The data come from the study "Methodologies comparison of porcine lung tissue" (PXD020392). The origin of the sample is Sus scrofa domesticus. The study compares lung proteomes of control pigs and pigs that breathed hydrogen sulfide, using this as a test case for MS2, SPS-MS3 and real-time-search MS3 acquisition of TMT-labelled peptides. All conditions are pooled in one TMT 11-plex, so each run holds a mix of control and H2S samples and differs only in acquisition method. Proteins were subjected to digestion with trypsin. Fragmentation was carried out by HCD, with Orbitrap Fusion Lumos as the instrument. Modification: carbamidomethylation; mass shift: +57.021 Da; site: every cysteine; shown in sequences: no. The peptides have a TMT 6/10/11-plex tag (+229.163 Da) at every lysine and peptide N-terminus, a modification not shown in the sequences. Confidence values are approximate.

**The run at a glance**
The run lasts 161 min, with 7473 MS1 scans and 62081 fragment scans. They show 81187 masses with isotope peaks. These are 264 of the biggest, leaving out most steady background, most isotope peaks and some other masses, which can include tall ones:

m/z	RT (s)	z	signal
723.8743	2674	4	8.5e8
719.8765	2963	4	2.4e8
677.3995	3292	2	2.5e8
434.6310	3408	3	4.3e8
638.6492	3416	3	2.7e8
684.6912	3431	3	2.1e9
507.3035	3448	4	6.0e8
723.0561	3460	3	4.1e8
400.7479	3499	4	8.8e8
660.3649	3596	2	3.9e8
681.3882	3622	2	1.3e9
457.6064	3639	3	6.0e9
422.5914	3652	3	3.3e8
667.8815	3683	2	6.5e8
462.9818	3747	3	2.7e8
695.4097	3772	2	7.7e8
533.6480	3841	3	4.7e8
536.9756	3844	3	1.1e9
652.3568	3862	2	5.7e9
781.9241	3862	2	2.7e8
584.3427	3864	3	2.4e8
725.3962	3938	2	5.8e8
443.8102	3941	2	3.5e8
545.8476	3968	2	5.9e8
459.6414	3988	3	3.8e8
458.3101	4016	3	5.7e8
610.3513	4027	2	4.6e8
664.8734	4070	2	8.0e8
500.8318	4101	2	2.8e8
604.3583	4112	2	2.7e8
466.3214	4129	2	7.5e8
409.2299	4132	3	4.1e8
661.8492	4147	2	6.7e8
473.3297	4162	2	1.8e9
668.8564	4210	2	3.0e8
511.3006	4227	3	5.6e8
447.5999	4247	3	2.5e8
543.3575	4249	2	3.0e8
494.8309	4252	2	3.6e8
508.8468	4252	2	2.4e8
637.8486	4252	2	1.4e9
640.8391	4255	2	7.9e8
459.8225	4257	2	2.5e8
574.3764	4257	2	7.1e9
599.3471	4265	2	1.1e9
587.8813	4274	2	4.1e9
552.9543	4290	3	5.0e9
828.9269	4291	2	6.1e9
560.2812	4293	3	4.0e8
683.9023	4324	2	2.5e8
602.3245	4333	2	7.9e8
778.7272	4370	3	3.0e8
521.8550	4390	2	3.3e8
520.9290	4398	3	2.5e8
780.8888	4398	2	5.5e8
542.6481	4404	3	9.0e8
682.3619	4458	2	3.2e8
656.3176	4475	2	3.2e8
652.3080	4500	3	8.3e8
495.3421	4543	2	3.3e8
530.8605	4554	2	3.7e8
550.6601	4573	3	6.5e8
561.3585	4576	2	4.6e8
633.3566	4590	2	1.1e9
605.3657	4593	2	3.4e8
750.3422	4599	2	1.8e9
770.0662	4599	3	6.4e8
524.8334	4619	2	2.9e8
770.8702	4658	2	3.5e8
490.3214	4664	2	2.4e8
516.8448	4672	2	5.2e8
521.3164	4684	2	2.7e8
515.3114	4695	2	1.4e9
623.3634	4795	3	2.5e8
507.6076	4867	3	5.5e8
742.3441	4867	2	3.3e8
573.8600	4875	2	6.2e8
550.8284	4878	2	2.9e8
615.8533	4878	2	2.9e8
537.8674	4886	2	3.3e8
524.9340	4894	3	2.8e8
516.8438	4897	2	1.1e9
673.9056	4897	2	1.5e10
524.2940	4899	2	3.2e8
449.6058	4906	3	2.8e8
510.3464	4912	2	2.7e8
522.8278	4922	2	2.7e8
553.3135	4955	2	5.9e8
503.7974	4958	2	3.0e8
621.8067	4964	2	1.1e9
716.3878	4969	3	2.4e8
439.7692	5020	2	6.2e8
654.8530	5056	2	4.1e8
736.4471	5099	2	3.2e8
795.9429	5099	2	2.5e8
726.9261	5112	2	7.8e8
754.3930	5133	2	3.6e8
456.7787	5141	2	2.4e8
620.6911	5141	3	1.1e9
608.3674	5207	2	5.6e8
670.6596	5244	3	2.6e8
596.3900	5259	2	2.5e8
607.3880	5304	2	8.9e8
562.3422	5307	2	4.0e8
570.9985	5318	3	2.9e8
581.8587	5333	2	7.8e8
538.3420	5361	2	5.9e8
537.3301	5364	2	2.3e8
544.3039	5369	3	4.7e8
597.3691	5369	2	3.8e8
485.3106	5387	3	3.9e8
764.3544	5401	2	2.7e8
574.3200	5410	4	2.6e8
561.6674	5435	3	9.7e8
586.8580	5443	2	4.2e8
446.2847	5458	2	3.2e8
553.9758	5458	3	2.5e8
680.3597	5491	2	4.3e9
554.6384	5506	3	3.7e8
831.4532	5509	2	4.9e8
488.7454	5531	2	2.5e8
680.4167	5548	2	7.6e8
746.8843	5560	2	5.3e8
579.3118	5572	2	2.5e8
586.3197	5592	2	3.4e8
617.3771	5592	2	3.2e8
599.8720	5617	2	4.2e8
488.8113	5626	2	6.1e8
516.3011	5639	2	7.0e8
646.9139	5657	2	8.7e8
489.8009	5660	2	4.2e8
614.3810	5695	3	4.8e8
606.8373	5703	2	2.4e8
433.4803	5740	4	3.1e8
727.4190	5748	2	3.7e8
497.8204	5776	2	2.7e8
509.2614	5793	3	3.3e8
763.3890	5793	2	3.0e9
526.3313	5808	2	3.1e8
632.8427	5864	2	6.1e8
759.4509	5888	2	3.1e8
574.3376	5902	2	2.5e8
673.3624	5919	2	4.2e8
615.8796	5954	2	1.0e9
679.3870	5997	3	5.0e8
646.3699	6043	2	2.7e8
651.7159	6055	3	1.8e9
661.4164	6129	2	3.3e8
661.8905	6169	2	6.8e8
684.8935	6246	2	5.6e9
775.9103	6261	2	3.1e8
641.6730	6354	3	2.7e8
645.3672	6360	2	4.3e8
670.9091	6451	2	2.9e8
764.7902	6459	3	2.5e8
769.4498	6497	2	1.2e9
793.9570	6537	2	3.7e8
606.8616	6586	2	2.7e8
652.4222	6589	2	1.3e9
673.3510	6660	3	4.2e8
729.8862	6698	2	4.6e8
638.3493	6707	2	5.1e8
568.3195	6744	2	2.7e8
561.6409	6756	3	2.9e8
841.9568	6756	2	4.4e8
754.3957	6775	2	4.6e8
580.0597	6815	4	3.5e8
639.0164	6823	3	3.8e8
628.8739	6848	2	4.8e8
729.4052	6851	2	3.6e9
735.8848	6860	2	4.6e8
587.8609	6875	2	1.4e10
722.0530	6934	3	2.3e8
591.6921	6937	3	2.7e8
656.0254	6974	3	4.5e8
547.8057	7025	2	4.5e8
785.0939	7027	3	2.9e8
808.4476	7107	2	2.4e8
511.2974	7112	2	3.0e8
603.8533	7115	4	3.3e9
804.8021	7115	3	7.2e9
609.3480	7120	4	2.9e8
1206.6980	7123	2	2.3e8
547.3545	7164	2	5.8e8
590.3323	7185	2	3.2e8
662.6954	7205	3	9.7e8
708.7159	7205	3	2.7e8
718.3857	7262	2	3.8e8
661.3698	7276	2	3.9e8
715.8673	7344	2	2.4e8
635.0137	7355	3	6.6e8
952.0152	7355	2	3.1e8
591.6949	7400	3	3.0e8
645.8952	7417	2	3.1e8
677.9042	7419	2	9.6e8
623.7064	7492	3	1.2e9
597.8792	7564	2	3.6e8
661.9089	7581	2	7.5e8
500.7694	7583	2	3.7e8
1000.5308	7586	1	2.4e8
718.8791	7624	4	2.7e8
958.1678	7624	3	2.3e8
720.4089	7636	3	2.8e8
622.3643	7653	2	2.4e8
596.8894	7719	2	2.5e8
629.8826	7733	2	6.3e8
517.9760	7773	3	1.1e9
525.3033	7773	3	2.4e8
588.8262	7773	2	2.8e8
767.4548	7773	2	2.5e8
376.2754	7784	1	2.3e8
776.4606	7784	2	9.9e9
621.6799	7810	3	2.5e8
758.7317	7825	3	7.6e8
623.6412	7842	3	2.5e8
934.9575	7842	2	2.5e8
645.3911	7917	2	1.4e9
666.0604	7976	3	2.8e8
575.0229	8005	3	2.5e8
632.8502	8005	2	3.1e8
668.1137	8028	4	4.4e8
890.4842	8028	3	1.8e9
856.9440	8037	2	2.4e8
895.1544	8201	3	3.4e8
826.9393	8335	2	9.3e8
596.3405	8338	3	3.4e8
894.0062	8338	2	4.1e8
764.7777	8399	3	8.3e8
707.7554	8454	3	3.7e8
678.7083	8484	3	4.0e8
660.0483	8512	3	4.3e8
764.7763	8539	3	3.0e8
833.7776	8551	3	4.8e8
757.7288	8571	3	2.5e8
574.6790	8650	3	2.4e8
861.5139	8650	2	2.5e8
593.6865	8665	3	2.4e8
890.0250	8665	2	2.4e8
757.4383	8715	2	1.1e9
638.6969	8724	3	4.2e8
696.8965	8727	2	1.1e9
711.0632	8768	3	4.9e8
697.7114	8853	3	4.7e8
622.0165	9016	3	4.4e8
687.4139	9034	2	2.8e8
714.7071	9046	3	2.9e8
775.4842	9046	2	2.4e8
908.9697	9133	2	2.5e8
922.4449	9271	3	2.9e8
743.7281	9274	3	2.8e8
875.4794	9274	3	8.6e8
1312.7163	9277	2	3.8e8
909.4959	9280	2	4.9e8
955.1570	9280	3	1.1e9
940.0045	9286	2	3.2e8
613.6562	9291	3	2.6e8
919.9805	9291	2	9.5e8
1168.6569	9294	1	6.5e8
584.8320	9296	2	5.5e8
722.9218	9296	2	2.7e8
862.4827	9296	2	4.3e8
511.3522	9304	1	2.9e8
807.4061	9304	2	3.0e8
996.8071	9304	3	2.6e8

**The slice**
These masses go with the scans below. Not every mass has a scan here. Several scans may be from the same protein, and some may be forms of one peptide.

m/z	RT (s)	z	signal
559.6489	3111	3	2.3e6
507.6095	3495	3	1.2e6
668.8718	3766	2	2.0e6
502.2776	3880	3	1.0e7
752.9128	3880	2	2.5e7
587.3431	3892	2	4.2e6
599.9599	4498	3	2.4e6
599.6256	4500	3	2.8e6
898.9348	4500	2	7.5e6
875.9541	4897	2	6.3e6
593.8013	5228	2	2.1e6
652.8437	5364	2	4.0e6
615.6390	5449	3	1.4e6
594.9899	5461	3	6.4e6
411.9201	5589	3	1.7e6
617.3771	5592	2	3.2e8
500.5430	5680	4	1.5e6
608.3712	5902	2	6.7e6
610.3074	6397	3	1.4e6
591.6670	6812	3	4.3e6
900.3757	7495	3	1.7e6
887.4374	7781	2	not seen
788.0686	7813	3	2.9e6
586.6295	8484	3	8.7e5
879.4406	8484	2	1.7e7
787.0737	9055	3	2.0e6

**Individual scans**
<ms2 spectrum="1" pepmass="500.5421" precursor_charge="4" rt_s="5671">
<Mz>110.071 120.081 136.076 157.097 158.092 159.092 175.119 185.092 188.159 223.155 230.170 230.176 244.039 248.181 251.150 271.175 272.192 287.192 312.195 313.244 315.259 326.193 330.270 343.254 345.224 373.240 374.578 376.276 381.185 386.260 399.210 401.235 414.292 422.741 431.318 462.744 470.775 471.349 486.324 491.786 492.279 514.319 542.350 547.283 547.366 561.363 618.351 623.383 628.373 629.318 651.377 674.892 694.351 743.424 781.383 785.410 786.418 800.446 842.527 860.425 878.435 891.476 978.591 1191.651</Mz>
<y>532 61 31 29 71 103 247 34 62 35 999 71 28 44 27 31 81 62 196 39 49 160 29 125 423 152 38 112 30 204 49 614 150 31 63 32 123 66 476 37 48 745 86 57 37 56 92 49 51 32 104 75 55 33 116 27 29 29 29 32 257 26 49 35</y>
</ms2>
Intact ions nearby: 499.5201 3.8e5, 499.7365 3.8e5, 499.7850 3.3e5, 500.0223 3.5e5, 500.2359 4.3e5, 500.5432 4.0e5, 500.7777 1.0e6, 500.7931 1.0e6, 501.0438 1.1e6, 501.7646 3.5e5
Peak identities: y1 +R (175.119), y3 +GL (345.224), y5 +SD (547.283), y6 +F (694.351), y7 +S (781.383), y8 +P (878.435), y9++ +K (618.351), y10++ +L (674.892), y11++ +H (743.424), b1 +G (287.192), b2 +N (401.235), b3 +I (514.319), b4 +H (651.377), b4++ (326.193), b6++ +LK (561.363), b6+++ (374.578), y1-NH3 (158.092), y2-NH3 (271.175), y8-H2O (860.425), a2 (373.240), a3 (486.324), a4 (623.383), internal PS-CO (157.097), internal PS (185.092), internal IH-CO (223.155), internal IH (251.150), internal LK (471.349), internal KPS (542.350), immonium H (110.071), immonium F (120.081), tag ion (230.170)
Possible peptides:
- GNIHLKPSFSDGLR - 99%

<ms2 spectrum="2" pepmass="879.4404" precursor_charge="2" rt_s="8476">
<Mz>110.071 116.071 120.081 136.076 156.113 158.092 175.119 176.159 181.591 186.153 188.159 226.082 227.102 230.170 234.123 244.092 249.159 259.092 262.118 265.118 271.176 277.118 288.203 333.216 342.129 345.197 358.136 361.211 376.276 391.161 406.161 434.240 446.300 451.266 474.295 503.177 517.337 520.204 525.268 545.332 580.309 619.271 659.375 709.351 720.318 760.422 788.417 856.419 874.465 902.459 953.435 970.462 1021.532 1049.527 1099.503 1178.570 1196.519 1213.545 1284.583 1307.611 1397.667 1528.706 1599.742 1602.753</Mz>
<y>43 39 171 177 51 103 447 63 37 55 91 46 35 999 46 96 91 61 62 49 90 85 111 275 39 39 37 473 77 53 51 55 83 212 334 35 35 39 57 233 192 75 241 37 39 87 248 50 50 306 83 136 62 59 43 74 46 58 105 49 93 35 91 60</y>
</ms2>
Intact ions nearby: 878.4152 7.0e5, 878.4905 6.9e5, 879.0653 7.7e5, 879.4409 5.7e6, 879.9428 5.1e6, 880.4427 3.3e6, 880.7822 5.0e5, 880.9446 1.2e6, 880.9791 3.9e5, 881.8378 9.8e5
Peak identities: y1 +R (175.119), y2 +L (288.203), y3 +Y (451.266), y4 +E (580.309), y5 +E (709.351), y6 +F (856.419), y7 +N (970.462), y8 +E (1099.503), y9 +N (1213.545), y10 +A (1284.583), y11 +L (1397.667), b1 +M (361.211), b2 +L (474.295), b3 +A (545.332), b4 +N (659.375), b5 +E (788.417), b6 +N (902.459), b7 +F (1049.527), b8 +E (1178.570), b9 +E (1307.611), y1-NH3 (158.092), y2-NH3 (271.176), y3-NH3 (434.240), y7-NH3 (953.435), y9-NH3 (1196.519), a1 (333.216), a2 (446.300), a3 (517.337), a5 (760.422), a6 (874.465), a7 (1021.532), internal NE-H2O (226.082), internal NF-CO (234.123), internal NE (244.092), internal EE (259.092), internal NF (262.118), internal FE (277.118), internal NEN (358.136), internal ENF (391.161), internal FEE (406.161), internal ENFE (520.204), immonium F (120.081), immonium Y (136.076), tag ion (230.170)
Possible peptides:
- MLANENFEEYLR - 99%

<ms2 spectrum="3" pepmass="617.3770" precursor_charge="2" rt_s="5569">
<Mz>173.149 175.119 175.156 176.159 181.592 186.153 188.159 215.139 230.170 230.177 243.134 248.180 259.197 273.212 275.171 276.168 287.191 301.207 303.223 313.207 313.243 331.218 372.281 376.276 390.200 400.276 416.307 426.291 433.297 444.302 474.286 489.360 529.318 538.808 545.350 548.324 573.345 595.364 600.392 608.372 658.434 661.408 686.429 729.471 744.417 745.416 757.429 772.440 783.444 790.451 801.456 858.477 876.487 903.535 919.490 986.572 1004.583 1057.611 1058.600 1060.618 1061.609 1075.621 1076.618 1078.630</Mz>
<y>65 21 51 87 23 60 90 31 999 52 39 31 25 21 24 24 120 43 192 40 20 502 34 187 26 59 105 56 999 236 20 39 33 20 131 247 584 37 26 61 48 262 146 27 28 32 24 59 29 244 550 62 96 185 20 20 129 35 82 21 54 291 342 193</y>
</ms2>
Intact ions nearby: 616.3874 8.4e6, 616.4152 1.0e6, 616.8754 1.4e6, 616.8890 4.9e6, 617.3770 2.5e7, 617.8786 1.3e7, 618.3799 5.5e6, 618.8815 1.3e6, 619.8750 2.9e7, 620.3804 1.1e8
Peak identities: y1 +K (376.276), y2 +G (433.297), y3 +D (548.324), y4 +L (661.408), y5 +E (790.451), y6 +I (903.535), b1 +T (331.218), b2 +I (444.302), b3 +E (573.345), b4 +L (686.429), b5 +D (801.456), b6 +G (858.477), y5-H2O (772.440), b2-H2O (426.291), b5-H2O (783.444), a1 (303.223), a2 (416.307), a3 (545.350), a4 (658.434), parent-H2O++ (608.372), internal IE-CO (215.139), internal IE (243.134), tag ion (230.170)
Possible peptides:
- TIELDGK - 99%

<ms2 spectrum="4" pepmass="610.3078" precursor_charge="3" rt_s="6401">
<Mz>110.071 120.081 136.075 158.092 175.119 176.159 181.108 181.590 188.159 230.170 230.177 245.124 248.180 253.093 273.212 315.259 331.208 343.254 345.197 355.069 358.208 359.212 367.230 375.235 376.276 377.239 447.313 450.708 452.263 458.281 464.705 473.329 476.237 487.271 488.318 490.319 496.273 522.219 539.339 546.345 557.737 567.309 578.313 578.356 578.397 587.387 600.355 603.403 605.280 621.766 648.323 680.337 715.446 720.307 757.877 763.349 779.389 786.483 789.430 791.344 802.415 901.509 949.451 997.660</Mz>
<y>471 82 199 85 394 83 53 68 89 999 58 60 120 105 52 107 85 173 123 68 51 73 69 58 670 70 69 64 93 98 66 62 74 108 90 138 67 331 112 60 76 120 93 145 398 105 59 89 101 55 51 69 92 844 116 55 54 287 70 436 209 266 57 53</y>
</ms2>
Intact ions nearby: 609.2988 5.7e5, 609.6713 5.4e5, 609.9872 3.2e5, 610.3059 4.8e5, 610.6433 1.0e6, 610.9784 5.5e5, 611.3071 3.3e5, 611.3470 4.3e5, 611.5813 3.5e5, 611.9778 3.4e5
Peak identities: y1 +R (175.119), y3 +LS (375.235), y4 +L (488.318), y5 +V (587.387), y6 +Q (715.446), y7 +A (786.483), y8 +D (901.509), b1 +D (345.197), b2 +M (476.237), b3 +E (605.280), b4 +D (720.307), b5 +A (791.344), b6++ +H (464.705), b7++ +D (522.219), b8++ +A (557.737), b9++ +Q (621.766), y1-NH3 (158.092), y2-NH3 (245.124), y3-NH3 (358.208), a5 (763.349), internal HD (253.093), immonium H (110.071), tag ion (230.170)
Possible peptides:
- DMEDAHDAQVLLSR - 99%

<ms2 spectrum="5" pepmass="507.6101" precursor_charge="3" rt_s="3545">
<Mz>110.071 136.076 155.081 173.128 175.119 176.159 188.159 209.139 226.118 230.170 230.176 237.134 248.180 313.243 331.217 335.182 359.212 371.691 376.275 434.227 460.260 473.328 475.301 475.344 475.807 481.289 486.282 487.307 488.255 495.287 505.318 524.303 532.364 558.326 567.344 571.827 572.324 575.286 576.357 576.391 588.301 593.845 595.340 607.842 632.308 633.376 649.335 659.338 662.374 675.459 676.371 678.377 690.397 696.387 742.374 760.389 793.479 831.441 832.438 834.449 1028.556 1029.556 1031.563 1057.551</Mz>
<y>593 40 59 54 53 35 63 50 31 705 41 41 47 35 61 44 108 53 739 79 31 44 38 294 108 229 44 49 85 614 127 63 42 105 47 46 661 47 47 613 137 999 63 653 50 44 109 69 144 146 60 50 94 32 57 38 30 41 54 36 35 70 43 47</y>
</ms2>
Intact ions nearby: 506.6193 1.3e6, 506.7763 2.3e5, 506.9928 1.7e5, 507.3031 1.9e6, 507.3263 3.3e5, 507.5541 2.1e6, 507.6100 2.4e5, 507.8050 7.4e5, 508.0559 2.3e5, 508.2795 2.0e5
Peak identities: y1 +K (376.275), y2 +E (505.318), y3 +A (576.357), y4 +G (633.376), y5 +G (690.397), b2 +M[Oxidation]G (434.227), b4 +PG (588.301), b5 +A (659.338), b6 +T (760.389), y2-H2O (487.307), b4-CH4SO (524.303), b5-CH4SO (595.340), b6-CH4SO (696.387), b6-H2O (742.374), tag ion (230.170)
Possible peptides:
- M[Oxidation]GPGATAGGAEK - 99%
Further peaks fit a co-eluting peptide: EESGKPGAHVTVK, charge 4, m/z 507.30; its peaks: y2 (475.344), b2 (488.255), b3 (575.286), y3 (576.391), b4 (632.308), y4 (675.459)

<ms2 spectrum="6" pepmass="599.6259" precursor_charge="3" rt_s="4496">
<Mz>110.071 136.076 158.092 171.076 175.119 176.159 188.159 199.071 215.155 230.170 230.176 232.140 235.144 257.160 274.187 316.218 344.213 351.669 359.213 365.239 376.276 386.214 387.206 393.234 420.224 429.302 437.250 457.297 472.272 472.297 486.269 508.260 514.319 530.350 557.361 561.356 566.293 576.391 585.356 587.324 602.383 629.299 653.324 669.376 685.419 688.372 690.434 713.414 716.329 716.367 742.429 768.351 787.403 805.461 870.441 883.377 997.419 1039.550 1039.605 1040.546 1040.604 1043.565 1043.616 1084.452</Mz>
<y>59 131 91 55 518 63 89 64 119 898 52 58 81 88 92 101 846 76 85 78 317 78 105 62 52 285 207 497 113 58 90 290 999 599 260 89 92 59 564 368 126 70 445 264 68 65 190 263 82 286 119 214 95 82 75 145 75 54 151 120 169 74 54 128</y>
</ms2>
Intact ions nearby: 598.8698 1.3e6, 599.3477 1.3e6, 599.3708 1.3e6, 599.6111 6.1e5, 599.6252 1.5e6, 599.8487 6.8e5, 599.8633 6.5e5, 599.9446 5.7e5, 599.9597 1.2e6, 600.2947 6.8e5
Peak identities: y1 +R (175.119), y2 +V (274.187), y3 +Y (437.250), y4 +E (566.293), y5 +S (653.324), y6 +D (768.351), y7 +D (883.377), y8 +N (997.419), y9 +S (1084.452), b1 +N (344.213), b2 +I (457.297), b3 +G (514.319), b4 +A (585.356), b5 +Q (713.414), y1-NH3 (158.092), y2-NH3 (257.160), y3-NH3 (420.224), a1 (316.218), a2 (429.302), a4 (557.361), a5 (685.419), immonium Y (136.076), tag ion (230.170)
Possible peptides:
- NIGAQSNDDSEYVR - 99%

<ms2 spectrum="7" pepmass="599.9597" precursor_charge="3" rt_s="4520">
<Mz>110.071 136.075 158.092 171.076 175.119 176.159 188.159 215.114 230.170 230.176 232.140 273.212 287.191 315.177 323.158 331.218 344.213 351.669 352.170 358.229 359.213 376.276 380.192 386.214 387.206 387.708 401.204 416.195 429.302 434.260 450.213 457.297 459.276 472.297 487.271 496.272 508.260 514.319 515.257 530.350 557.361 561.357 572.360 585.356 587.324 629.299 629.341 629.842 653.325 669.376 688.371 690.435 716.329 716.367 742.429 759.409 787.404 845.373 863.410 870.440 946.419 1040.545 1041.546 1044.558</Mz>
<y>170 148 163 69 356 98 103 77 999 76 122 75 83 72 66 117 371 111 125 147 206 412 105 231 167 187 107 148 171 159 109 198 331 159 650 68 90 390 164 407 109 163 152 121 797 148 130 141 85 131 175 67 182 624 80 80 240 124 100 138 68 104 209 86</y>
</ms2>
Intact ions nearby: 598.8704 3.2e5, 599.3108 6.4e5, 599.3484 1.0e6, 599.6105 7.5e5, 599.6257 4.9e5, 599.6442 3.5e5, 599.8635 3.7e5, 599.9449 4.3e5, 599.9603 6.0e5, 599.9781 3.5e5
Peak identities: y1 +R (175.119), y5 (653.325), b1 +N (344.213), b2 +I (457.297), b3 +G (514.319), b4 +A (585.356), y1-NH3 (158.092), a2 (429.302), a4 (557.361), immonium Y (136.075), tag ion (230.170)
Possible peptides:
- NIGAQSNDDSEYVR via the M+1 peak - 75%

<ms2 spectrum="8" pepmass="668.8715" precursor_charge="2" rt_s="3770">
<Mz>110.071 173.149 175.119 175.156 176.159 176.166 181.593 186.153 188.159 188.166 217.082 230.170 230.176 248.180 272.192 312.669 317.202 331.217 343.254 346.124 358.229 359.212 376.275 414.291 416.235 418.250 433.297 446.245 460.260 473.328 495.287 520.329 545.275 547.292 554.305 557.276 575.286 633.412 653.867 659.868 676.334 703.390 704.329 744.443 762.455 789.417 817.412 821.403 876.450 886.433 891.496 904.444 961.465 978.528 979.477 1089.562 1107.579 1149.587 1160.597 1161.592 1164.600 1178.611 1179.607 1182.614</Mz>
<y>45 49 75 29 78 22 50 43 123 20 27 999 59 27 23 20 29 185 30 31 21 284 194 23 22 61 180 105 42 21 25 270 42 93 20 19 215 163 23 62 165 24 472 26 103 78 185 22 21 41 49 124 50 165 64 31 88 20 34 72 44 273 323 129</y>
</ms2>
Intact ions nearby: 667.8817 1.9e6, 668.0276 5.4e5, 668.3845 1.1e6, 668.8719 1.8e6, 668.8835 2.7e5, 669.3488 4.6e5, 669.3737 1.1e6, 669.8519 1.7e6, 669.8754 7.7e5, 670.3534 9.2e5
Peak identities: y1 +K (376.275), y2 +G (433.297), y3 +S (520.329), y4 +L (633.412), y5 +E (762.455), y6 +E (891.496), y7 +S (978.528), b1 +E (359.212), b2 +S (446.245), b3 +E (575.286), b4 +E (704.329), b5 +L (817.412), b6 +S (904.444), b7 +G (961.465), y5-H2O (744.443), b3-H2O (557.276), b6-H2O (886.433), a1 (331.217), a2 (418.250), a3 (547.292), a4 (676.334), a5 (789.417), a6 (876.450), parent-H2O++ (659.868), internal SE (217.082), internal SEE (346.124), tag ion (230.170)
Possible peptides:
- ESEELSGK - 99%

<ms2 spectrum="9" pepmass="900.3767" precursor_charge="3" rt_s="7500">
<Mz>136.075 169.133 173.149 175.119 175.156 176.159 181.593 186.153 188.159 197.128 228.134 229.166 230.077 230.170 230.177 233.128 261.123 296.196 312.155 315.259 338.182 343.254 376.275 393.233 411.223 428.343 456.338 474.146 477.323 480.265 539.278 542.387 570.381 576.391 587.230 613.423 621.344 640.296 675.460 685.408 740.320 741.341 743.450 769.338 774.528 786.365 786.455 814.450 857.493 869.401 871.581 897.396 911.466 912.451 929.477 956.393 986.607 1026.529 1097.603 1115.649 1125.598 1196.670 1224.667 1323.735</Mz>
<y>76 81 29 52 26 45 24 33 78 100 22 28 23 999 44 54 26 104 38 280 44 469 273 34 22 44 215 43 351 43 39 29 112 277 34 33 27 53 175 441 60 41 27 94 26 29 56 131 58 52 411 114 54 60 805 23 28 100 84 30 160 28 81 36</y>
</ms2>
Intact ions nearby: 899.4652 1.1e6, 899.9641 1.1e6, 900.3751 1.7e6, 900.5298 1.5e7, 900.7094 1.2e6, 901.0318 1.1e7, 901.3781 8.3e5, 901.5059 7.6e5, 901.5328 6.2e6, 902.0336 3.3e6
Peak identities: y1 +R (175.119), y2 +Y (338.182), y6 (740.320), y8 +TD (956.393), b1 +Y (393.233), b2 +S (480.265), b3 +C (640.296), b4 +E (769.338), b5 +Q (897.396), a4 (741.341), a5 (869.401), immonium Y (136.075), tag ion (230.170)
Possible peptides:
- YSCEQPYYYMETDGSEEYR - 90%
Further peaks fit a co-eluting peptide: LLNDEDPVVVTK, charge 2, m/z 900.53; its peaks: y1 (376.275), b2 (456.338), y2 (477.323), b3 (570.381), y3 (576.391), y4 (675.460), b4 (685.408), y5 (774.528), b5 (814.450), y6 (871.581), b6 (929.477), y7 (986.607), b7 (1026.529), y8 (1115.649), b8 (1125.598), b9 (1224.667), b10 (1323.735)

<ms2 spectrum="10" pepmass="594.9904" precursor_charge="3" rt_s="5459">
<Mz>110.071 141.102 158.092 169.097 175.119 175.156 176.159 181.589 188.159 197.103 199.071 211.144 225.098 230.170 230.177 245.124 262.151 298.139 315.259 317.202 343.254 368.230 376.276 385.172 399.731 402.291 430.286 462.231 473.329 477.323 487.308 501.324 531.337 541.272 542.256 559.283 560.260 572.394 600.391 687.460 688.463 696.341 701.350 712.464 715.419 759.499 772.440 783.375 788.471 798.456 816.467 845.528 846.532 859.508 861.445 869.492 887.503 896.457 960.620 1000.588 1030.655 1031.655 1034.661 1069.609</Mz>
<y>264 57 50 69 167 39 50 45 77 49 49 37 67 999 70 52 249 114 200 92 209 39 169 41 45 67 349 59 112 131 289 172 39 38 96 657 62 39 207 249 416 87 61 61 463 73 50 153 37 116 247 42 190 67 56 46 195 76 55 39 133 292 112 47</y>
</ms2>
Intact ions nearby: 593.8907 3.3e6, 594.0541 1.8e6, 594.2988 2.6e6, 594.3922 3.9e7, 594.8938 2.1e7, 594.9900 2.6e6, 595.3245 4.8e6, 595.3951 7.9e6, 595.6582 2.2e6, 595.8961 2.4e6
Peak identities: y1 +R (175.119), y2 +S (262.151), y4 +AE (462.231), y5 +P (559.283), y6 +H (696.341), y7 +S (783.375), y8 +L (896.457), b1 +S (317.202), b2 +I (430.286), b3 +G (487.308), b4 +L (600.391), b5 +D (715.419), b6 +T (816.467), b7 +A (887.503), b8 +L (1000.588), y1-NH3 (158.092), y2-NH3 (245.124), y5-H2O (541.272), y5-NH3 (542.256), b6-H2O (798.456), b7-H2O (869.492), b9-H2O (1069.609), a2 (402.291), a4 (572.394), a6 (788.471), a7 (859.508), internal PA-CO (141.102), internal PA (169.097), internal SH-CO (197.103), internal SH (225.098), internal PAE (298.139), internal PAES (385.172), immonium H (110.071), tag ion (230.170)
Possible peptides:
- SIGLDTALSHPAESR - 99%

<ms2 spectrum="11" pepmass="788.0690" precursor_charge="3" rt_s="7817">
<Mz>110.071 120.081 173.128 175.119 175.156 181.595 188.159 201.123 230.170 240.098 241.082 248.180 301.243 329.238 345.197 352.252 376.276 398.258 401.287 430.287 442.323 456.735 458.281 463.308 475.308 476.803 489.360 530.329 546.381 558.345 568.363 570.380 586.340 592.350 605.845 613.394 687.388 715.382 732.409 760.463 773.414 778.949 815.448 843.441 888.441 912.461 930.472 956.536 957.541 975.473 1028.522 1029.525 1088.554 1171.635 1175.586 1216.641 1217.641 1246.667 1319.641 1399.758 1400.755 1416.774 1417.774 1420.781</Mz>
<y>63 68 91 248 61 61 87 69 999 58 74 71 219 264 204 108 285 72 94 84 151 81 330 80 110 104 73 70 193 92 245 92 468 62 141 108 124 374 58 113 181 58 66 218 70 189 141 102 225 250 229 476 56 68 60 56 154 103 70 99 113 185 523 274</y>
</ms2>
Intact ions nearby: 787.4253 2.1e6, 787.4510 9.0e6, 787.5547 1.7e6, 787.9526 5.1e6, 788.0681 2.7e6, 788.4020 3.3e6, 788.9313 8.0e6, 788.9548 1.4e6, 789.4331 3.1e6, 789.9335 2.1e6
Peak identities: y1 +R (175.119), y3 +LI (401.287), y4 +E (530.329), y6 +NE (773.414), y7 +D (888.441), y8 +S (975.473), y9 +L (1088.554), y10 +S (1175.586), y12 +GS (1319.641), b1 +D (345.197), b2 +L (458.281), b3 +Q (586.340), b4 +E (715.382), b5 +Q (843.441), b6 +S (930.472), b6-H2O (912.461), a2 (430.287), a3 (558.345), a4 (687.388), a5 (815.448), tag ion (230.170)
Possible peptides:
- DLQEQSLGSSLSDNEELIR - 99%

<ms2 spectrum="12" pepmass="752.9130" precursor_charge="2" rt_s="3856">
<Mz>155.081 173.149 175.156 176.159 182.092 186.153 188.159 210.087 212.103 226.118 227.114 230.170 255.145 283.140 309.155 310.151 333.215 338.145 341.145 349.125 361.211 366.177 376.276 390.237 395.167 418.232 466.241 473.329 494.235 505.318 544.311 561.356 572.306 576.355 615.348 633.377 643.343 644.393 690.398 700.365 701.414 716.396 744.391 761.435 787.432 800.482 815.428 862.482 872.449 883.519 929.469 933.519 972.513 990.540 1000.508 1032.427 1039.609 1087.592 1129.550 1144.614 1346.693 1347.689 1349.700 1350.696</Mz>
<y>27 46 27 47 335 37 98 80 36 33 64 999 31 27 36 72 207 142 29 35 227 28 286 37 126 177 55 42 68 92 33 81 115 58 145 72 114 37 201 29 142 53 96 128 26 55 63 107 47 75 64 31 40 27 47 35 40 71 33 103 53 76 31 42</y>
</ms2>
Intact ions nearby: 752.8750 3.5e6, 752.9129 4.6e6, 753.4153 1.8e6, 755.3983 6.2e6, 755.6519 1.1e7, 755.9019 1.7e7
Compared with scan 5, this peptide measures about 16.00 Da lighter. Recurring here: that scan's y1, y2, y3, y4 and y5. Moved by the same mass: that scan's b2 to 418.232, b4 to 572.306, b5 to 643.343, b6 to 744.391.
Peak identities: y1 +K (376.276), y2 +E (505.318), y3 +A (576.355), y4 +G (633.377), y5 +G (690.398), y6 +A (761.435), y7 +T (862.482), y8 +A (933.519), y9 +G (990.540), y10 +P (1087.592), y11 +G (1144.614), b1 +M (361.211), b2 +G (418.232), b4 +PG (572.306), b5 +A (643.343), b6 +T (744.391), b7 +A (815.428), b8 +G (872.449), b9 +G (929.469), b10 +A (1000.508), b11 +E (1129.550), a1 (333.215), a2 (390.237), a4 (544.311), a5 (615.348), a6 (716.396), a7 (787.432), a10 (972.513), internal GP (155.081), internal GPG (212.103), internal PGA (226.118), internal GPGA (283.140), tag ion (230.170)
Possible peptides:
- MGPGATAGGAEK - 99%

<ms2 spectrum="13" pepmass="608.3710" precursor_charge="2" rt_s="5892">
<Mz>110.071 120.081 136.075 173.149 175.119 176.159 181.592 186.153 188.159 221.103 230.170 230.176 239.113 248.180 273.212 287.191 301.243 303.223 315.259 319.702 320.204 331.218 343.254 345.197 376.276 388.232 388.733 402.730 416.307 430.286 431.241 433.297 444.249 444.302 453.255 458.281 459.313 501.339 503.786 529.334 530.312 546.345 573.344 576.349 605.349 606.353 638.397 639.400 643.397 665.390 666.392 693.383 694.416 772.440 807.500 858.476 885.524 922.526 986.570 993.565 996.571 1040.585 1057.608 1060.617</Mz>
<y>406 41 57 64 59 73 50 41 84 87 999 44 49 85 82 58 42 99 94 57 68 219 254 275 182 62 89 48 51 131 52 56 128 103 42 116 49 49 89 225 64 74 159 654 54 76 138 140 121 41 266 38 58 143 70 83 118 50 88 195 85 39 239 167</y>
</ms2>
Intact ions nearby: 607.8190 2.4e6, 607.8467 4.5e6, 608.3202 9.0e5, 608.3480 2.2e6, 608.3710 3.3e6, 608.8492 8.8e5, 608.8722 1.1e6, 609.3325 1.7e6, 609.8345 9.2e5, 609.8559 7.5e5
Compared with scan 3, the neutral mass is about 18.01 Da lighter. Shared peaks include that scan's b1, b2, b3, y1 and y2. Shifted by that mass: scan 3's y3 to 530.312, y4 to 643.397, y5 to 772.440, y6 to 885.524.
Peak identities: y1 +K (376.276), y2 +G (433.297), y3 +D[Dehydrated] (530.312), y4 +L (643.397), y5 +E (772.440), y6 +I (885.524), b1 +T (331.218), b2 +I (444.302), b3 +E (573.344), a1 (303.223), a2 (416.307), tag ion (230.170)
Possible peptides:
- TIELD[Dehydrated]GK - 90%

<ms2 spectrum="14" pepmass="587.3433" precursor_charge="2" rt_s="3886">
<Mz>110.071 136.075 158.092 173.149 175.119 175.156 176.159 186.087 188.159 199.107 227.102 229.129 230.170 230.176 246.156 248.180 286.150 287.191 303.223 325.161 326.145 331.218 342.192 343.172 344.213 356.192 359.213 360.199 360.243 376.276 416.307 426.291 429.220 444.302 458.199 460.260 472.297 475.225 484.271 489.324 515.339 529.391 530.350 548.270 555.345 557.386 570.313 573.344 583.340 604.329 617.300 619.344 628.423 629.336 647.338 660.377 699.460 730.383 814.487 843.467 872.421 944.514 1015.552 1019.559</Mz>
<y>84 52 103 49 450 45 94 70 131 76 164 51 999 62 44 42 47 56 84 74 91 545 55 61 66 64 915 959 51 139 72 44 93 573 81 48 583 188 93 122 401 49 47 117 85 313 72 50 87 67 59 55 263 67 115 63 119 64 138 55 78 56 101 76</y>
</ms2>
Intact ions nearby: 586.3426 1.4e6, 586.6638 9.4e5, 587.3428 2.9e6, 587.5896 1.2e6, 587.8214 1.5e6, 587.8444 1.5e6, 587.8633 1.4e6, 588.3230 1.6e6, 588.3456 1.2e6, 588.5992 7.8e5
Peak identities: y1 +R (175.119), y3 +GQ (360.199), y6 +EIQ (730.383), y7 +L (843.467), b1 +T (331.218), b2 +L (444.302), b3 +E (573.344), b5 +IQ (814.487), y1-NH3 (158.092), y2-NH3 (286.150), y3-NH3 (343.172), b2-H2O (426.291), a1 (303.223), a2 (416.307), tag ion (230.170)
Possible peptides:
- TLEIQGQR - 90%

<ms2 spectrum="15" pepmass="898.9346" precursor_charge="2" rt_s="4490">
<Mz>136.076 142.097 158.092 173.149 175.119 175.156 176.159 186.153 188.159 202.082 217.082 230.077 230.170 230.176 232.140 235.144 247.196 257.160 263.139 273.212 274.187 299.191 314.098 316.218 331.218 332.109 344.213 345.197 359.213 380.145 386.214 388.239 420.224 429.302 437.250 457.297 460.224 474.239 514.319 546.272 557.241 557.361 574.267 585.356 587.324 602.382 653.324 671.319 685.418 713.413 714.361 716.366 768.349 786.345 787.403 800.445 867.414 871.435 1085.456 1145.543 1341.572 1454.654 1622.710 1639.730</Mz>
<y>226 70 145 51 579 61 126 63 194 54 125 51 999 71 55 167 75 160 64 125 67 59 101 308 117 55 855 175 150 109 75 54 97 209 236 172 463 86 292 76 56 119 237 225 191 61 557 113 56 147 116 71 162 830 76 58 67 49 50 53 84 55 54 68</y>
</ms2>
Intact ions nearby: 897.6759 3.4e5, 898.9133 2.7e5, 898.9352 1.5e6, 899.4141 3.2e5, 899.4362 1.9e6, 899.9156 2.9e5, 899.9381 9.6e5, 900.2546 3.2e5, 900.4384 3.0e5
The same neutral mass as scan 6, at another charge and at about the same time. Recurring here: that scan's b3, b4, b5, y1, y2, y3, y5 and y6.
Peak identities: y1 +R (175.119), y2 +V (274.187), y3 +Y (437.250), y5 +SE (653.324), y6 +D (768.349), b1 +N (344.213), b2 +I (457.297), b3 +G (514.319), b4 +A (585.356), b5 +Q (713.413), b6 +S (800.445), y1-NH3 (158.092), y2-NH3 (257.160), y3-NH3 (420.224), a1 (316.218), a2 (429.302), a4 (557.361), a5 (685.418), internal SN (202.082), internal SE (217.082), internal ND (230.077), internal YV-CO (235.144), internal YV (263.139), internal DSE-H2O (314.098), internal DSE (332.109), internal SEY (380.145), immonium Y (136.076), tag ion (230.170)
Possible peptides:
- NIGAQSNDDSEYVR - 99%

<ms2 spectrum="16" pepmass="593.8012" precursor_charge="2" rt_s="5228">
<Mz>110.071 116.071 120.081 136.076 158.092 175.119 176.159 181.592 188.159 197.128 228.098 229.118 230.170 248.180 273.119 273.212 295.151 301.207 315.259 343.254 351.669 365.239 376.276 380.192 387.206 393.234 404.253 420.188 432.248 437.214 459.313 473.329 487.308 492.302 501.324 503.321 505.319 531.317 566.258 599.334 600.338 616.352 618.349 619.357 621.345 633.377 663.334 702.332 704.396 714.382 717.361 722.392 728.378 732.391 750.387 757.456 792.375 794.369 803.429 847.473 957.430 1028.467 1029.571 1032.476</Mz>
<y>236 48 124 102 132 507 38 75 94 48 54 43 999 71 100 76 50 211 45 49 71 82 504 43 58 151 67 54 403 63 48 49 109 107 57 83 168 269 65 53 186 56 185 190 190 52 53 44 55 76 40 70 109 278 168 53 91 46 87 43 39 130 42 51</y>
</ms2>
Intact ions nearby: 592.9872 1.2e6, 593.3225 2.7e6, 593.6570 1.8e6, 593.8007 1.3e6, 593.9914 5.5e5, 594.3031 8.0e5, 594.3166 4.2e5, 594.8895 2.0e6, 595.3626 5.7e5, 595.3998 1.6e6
Peak identities: y1 +R (175.119), y3 +FD (437.214), y4 +E (566.258), y6 +VE (794.369), b1 +Y (393.234), b2 +V (492.302), b3 +E (621.345), b4 +E (750.387), y1-NH3 (158.092), y2-NH3 (273.119), y3-NH3 (420.188), a1 (365.239), a4 (722.392), immonium F (120.081), immonium Y (136.076), tag ion (230.170)
Possible peptides:
- YVEEFDR - 98%
Further peaks fit a co-eluting peptide: AMVSNAQLDNEK, charge 3, m/z 593.32; its peaks: y1 (376.276), b2 (432.248), y2 (505.319), b3 (531.317), b4 (618.349), b5 (732.391), b6 (803.429), y5 (847.473)

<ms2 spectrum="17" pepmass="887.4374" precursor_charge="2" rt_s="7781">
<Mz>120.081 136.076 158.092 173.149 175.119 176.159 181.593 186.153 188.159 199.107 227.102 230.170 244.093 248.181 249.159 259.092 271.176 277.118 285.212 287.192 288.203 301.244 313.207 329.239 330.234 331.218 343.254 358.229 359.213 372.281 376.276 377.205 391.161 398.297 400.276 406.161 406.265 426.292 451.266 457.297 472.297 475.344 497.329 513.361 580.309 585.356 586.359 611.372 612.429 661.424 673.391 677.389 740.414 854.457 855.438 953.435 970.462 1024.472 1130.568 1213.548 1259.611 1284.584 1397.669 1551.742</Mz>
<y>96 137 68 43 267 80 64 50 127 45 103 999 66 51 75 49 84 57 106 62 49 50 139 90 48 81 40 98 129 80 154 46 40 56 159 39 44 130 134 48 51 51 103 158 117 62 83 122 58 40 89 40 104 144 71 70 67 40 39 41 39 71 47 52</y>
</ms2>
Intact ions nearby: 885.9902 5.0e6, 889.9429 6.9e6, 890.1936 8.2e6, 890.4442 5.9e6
Against scan 2, the neutral mass is about 15.99 Da heavier. The peaks in common include scan 2's y1, y2, y3, y4, y7, y9, y10 and y11. Moved by the same mass: scan 2's b1 to 377.205.
Peak identities: y1 +R (175.119), y2 +L (288.203), y3 +Y (451.266), y4 +E (580.309), y7 +NFE (970.462), y9 +NE (1213.548), y10 +A (1284.584), y11 +L (1397.669), b1 +M[Oxidation] (377.205), y1-NH3 (158.092), y2-NH3 (271.176), y7-NH3 (953.435), b2-CH4SO (426.292), b3-CH4SO (497.329), b4-CH4SO (611.372), b5-CH4SO (740.414), b6-CH4SO (854.457), b8-CH4SO (1130.568), b9-CH4SO (1259.611), parent-CH4SO++ (855.438), internal ENF (391.161), internal FEE (406.161), immonium F (120.081), immonium Y (136.076), tag ion (230.170)
Possible peptides:
- M[Oxidation]LANENFEEYLR - 99%

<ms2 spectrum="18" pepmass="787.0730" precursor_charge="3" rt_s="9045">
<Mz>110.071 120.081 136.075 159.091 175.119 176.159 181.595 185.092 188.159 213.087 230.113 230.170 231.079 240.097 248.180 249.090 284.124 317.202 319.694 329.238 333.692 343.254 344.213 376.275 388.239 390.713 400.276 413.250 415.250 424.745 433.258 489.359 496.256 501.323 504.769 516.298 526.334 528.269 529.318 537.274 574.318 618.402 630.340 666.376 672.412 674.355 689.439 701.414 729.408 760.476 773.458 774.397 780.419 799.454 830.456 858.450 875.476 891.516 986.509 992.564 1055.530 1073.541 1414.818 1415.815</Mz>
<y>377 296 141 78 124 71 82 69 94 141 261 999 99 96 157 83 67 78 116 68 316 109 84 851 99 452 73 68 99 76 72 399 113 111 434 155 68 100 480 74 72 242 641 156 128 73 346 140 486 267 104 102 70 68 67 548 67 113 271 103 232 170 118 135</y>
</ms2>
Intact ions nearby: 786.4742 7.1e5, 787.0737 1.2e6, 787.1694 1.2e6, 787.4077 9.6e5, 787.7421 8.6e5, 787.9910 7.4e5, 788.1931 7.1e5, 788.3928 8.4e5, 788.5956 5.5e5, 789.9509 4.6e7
Peak identities: y1 +K (376.275), y2 +I (489.359), y3 +E (618.402), y4 +A (689.439), y5 +A (760.476), y6 +M (891.516), y7 +T (992.564), b1 +N (344.213), b2 +A (415.250), b3 +T (516.298), b4 +N (630.340), b5 +V (729.408), b6 +E (858.450), b7 +Q (986.509), b8 +S (1073.541), y4-NH3 (672.412), b8-H2O (1055.530), a5 (701.414), a6 (830.456), internal M[Oxidation]T-H2O (231.079), internal M[Oxidation]T (249.090), immonium F (120.081), tag ion (230.170)
Possible peptides:
- NATNVEQSFM[Oxidation]TMAAEIK - 99%

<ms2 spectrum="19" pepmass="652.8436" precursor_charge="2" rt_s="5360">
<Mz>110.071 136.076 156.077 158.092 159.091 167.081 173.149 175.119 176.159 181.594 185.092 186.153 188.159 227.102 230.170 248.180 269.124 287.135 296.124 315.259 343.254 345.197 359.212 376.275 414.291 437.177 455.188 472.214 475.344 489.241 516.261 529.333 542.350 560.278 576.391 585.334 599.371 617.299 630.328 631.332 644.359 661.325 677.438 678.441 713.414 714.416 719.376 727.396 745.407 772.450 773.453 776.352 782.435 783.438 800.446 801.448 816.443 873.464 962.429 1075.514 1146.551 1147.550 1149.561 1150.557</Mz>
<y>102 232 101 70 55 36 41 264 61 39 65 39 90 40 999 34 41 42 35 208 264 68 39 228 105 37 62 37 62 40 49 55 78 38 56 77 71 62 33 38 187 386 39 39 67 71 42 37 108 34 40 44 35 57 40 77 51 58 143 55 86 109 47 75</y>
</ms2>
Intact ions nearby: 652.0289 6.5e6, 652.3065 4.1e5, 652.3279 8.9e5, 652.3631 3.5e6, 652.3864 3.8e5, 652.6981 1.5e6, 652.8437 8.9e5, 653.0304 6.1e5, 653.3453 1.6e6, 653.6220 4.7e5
Peak identities: y1 +R (175.119), y4 +GQE (489.241), y5 +A (560.278), y6 +T (661.325), y7 +D (776.352), y8 +W (962.429), b1 +I (343.254), b2 +W (529.333), b3 +D (644.359), b4 +T (745.407), b5 +A (816.443), b6 +G (873.464), y1-NH3 (158.092), y2-NH3 (287.135), y4-NH3 (472.214), b4-H2O (727.396), a1 (315.259), immonium W (159.091), tag ion (230.170)
Possible peptides:
- IWDTAGQER - 80%
- LWDTAGQER - 20%

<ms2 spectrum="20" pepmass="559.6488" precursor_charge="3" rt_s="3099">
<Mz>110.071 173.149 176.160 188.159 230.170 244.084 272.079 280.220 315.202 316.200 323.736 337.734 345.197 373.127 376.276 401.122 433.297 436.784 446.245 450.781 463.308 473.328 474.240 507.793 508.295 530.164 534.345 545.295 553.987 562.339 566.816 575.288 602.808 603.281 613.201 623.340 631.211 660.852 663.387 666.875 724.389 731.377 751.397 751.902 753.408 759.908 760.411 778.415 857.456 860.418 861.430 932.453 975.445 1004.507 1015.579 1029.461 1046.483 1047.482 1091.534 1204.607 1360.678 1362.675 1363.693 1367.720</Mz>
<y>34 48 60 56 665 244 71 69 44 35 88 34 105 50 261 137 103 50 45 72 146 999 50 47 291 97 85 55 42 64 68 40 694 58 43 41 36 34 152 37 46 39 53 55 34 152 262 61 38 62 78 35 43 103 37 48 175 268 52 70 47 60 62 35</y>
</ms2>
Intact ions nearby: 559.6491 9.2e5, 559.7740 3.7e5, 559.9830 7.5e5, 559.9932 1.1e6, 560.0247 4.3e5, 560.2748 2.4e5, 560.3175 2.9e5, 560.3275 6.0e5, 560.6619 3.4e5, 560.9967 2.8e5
Peak identities: y1 +K (376.276), y2 +P (473.328), y7++ (666.875), b1 +D (345.197), b2 +E (474.240), b3 +E (603.281), b5++ +KE (545.295), b6 +D (1204.607), b6++ (602.808), a2 (446.245), a3 (575.288), internal EKED (731.377), tag ion (230.170)
Possible peptides:
- DEEKEDPK - 99%

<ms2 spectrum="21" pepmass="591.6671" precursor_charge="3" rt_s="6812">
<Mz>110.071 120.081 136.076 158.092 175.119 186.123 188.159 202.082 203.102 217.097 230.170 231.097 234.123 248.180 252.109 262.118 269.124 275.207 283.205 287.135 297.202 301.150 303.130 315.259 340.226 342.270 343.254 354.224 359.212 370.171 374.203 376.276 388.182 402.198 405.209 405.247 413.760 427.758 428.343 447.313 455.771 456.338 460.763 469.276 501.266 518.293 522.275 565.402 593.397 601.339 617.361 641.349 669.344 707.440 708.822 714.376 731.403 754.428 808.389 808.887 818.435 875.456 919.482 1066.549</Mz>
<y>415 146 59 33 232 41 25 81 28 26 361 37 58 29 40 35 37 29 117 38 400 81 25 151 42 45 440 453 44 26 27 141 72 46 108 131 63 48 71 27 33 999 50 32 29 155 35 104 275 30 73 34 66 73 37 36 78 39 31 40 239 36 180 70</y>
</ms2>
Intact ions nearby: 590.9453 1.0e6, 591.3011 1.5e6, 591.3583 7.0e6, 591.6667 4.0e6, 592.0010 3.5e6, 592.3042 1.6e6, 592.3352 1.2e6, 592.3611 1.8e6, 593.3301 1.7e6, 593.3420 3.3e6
Peak identities: y1 +R (175.119), y3 +TE (405.209), y4 +I (518.293), y5 +V (617.361), y6 +N (731.403), y7 +S (818.435), y8 +T (919.482), y9 +F (1066.549), b1 +I (343.254), b2 +L (456.338), b3 +H (593.397), b3++ (297.202), b4 +N (707.440), b4++ (354.224), b5++ +F (427.758), y1-NH3 (158.092), y2-NH3 (287.135), y3-NH3 (388.182), y4-NH3 (501.266), y6-NH3 (714.376), b6-H2O++ (469.276), a1 (315.259), a2 (428.343), a3 (565.402), internal SN (202.082), internal TE-CO (203.102), internal TE (231.097), internal NF-CO (234.123), internal HN (252.109), internal NF (262.118), internal SNV (301.150), internal TSN (303.130), internal TSNV (402.198), immonium H (110.071), immonium F (120.081), tag ion (230.170)
Possible peptides:
- ILHNFTSNVITER - 99%

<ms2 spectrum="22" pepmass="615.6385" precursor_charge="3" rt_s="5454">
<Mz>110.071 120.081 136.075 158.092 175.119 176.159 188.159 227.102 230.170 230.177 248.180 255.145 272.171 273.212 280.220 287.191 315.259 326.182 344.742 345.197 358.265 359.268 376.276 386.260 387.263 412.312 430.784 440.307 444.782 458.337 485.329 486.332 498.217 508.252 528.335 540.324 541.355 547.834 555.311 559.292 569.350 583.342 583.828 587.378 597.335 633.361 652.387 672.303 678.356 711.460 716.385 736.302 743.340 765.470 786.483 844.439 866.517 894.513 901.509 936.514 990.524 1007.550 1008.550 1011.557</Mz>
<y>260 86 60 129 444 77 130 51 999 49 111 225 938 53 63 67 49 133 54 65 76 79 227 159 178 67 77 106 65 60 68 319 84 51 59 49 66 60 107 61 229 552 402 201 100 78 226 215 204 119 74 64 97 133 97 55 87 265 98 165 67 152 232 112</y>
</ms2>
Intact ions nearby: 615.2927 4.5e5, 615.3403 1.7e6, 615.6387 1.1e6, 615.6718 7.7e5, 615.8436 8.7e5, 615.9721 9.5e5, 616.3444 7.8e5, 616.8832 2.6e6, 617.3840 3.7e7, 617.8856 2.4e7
Relative to scan 4, the neutral mass is about 15.99 Da heavier. Recurring here: that scan's b1, y1, y7 and y8. Moved by the same mass: scan 4's b4 to 736.302.
Peak identities: y1 +R (175.119), y7 (786.483), y8 +D (901.509), y10++ +AH (555.311), b1 +D (345.197), b4 +M[Oxidation]ED (736.302), y1-NH3 (158.092), b4-CH4SO (672.303), b5-CH4SO (743.340), immonium H (110.071), tag ion (230.170)
Possible peptides:
- DM[Oxidation]EDAHDAQVLLSR - 90%

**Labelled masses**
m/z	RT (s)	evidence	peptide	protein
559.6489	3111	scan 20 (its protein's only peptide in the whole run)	DEEKEDPK	NAP1L1 (rests on one peptide)
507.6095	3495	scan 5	M[Oxidation]GPGATAGGAEK	RAB1A
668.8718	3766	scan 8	ESEELSGK	Coiled-coil domain-containing protein 141 (A0A8D0Z1M2)
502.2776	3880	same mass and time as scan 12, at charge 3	MGPGATAGGAEK	RAB1A
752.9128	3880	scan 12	MGPGATAGGAEK	RAB1A
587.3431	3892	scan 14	TLEIQGQR	a variant or close relative of RAB1A
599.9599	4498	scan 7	NIGAQSNDDSEYVR via the M+1 peak (uncertain)	CYP4V2, if the peptide is right
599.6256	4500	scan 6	NIGAQSNDDSEYVR	CYP4V2
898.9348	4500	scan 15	NIGAQSNDDSEYVR	CYP4V2
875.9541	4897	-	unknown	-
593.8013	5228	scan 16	YVEEFDR	Coiled-coil domain-containing protein 141 (A0A8D0Z1M2)
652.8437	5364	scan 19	IWDTAGQER (I or L uncertain)	RAB1A (or a close relative)
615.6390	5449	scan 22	DM[Oxidation]EDAHDAQVLLSR	Coiled-coil domain-containing protein 141 (A0A8D0Z1M2)
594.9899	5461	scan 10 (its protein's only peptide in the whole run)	SIGLDTALSHPAESR	Raftlin-2 (A0A480QAC5) (rests on one peptide)
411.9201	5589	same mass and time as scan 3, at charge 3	TIELDGK	RAB1A (or a close relative)
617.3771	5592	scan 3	TIELDGK	RAB1A (or a close relative)
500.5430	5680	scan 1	GNIHLKPSFSDGLR	ITGB4
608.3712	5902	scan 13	TIELD[Dehydrated]GK	RAB1A (or a close relative)
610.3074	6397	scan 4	DMEDAHDAQVLLSR	Coiled-coil domain-containing protein 141 (A0A8D0Z1M2)
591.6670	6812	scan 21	ILHNFTSNVITER	CYP4V2
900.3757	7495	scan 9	YSCEQPYYYMETDGSEEYR	Complement C1s subcomponent (Q69DK8)
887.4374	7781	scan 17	M[Oxidation]LANENFEEYLR	Retinol binding protein 1 (A0A8D0JIS0)
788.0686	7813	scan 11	DLQEQSLGSSLSDNEELIR	Coiled-coil domain-containing protein 141 (A0A8D0Z1M2)
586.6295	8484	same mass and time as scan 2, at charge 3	MLANENFEEYLR	Retinol binding protein 1 (A0A8D0JIS0)
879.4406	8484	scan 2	MLANENFEEYLR	Retinol binding protein 1 (A0A8D0JIS0)
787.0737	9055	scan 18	NATNVEQSFM[Oxidation]TMAAEIK	RAB1A

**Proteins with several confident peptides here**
- Scans 3, 5, 12, 13, 14, 18 and 19: 5 peptides of Ras-related protein Rab-1A (RAB1A, Q52NJ2) or of its close relatives.
- Scans 4, 8, 11, 16 and 22: 4 peptides of Coiled-coil domain-containing protein 141 (A0A8D0Z1M2). These scans cover residues 271-289, 747-754, 816-829 and 991-997 of its 1528 residues.
- Scans 6, 15 and 21: 2 peptides of Cytochrome P450 4V2 (CYP4V2, A0A0B8RTT2). These scans cover residues 207-220 and 259-271 of its 524 residues. Scan 7 may belong here too.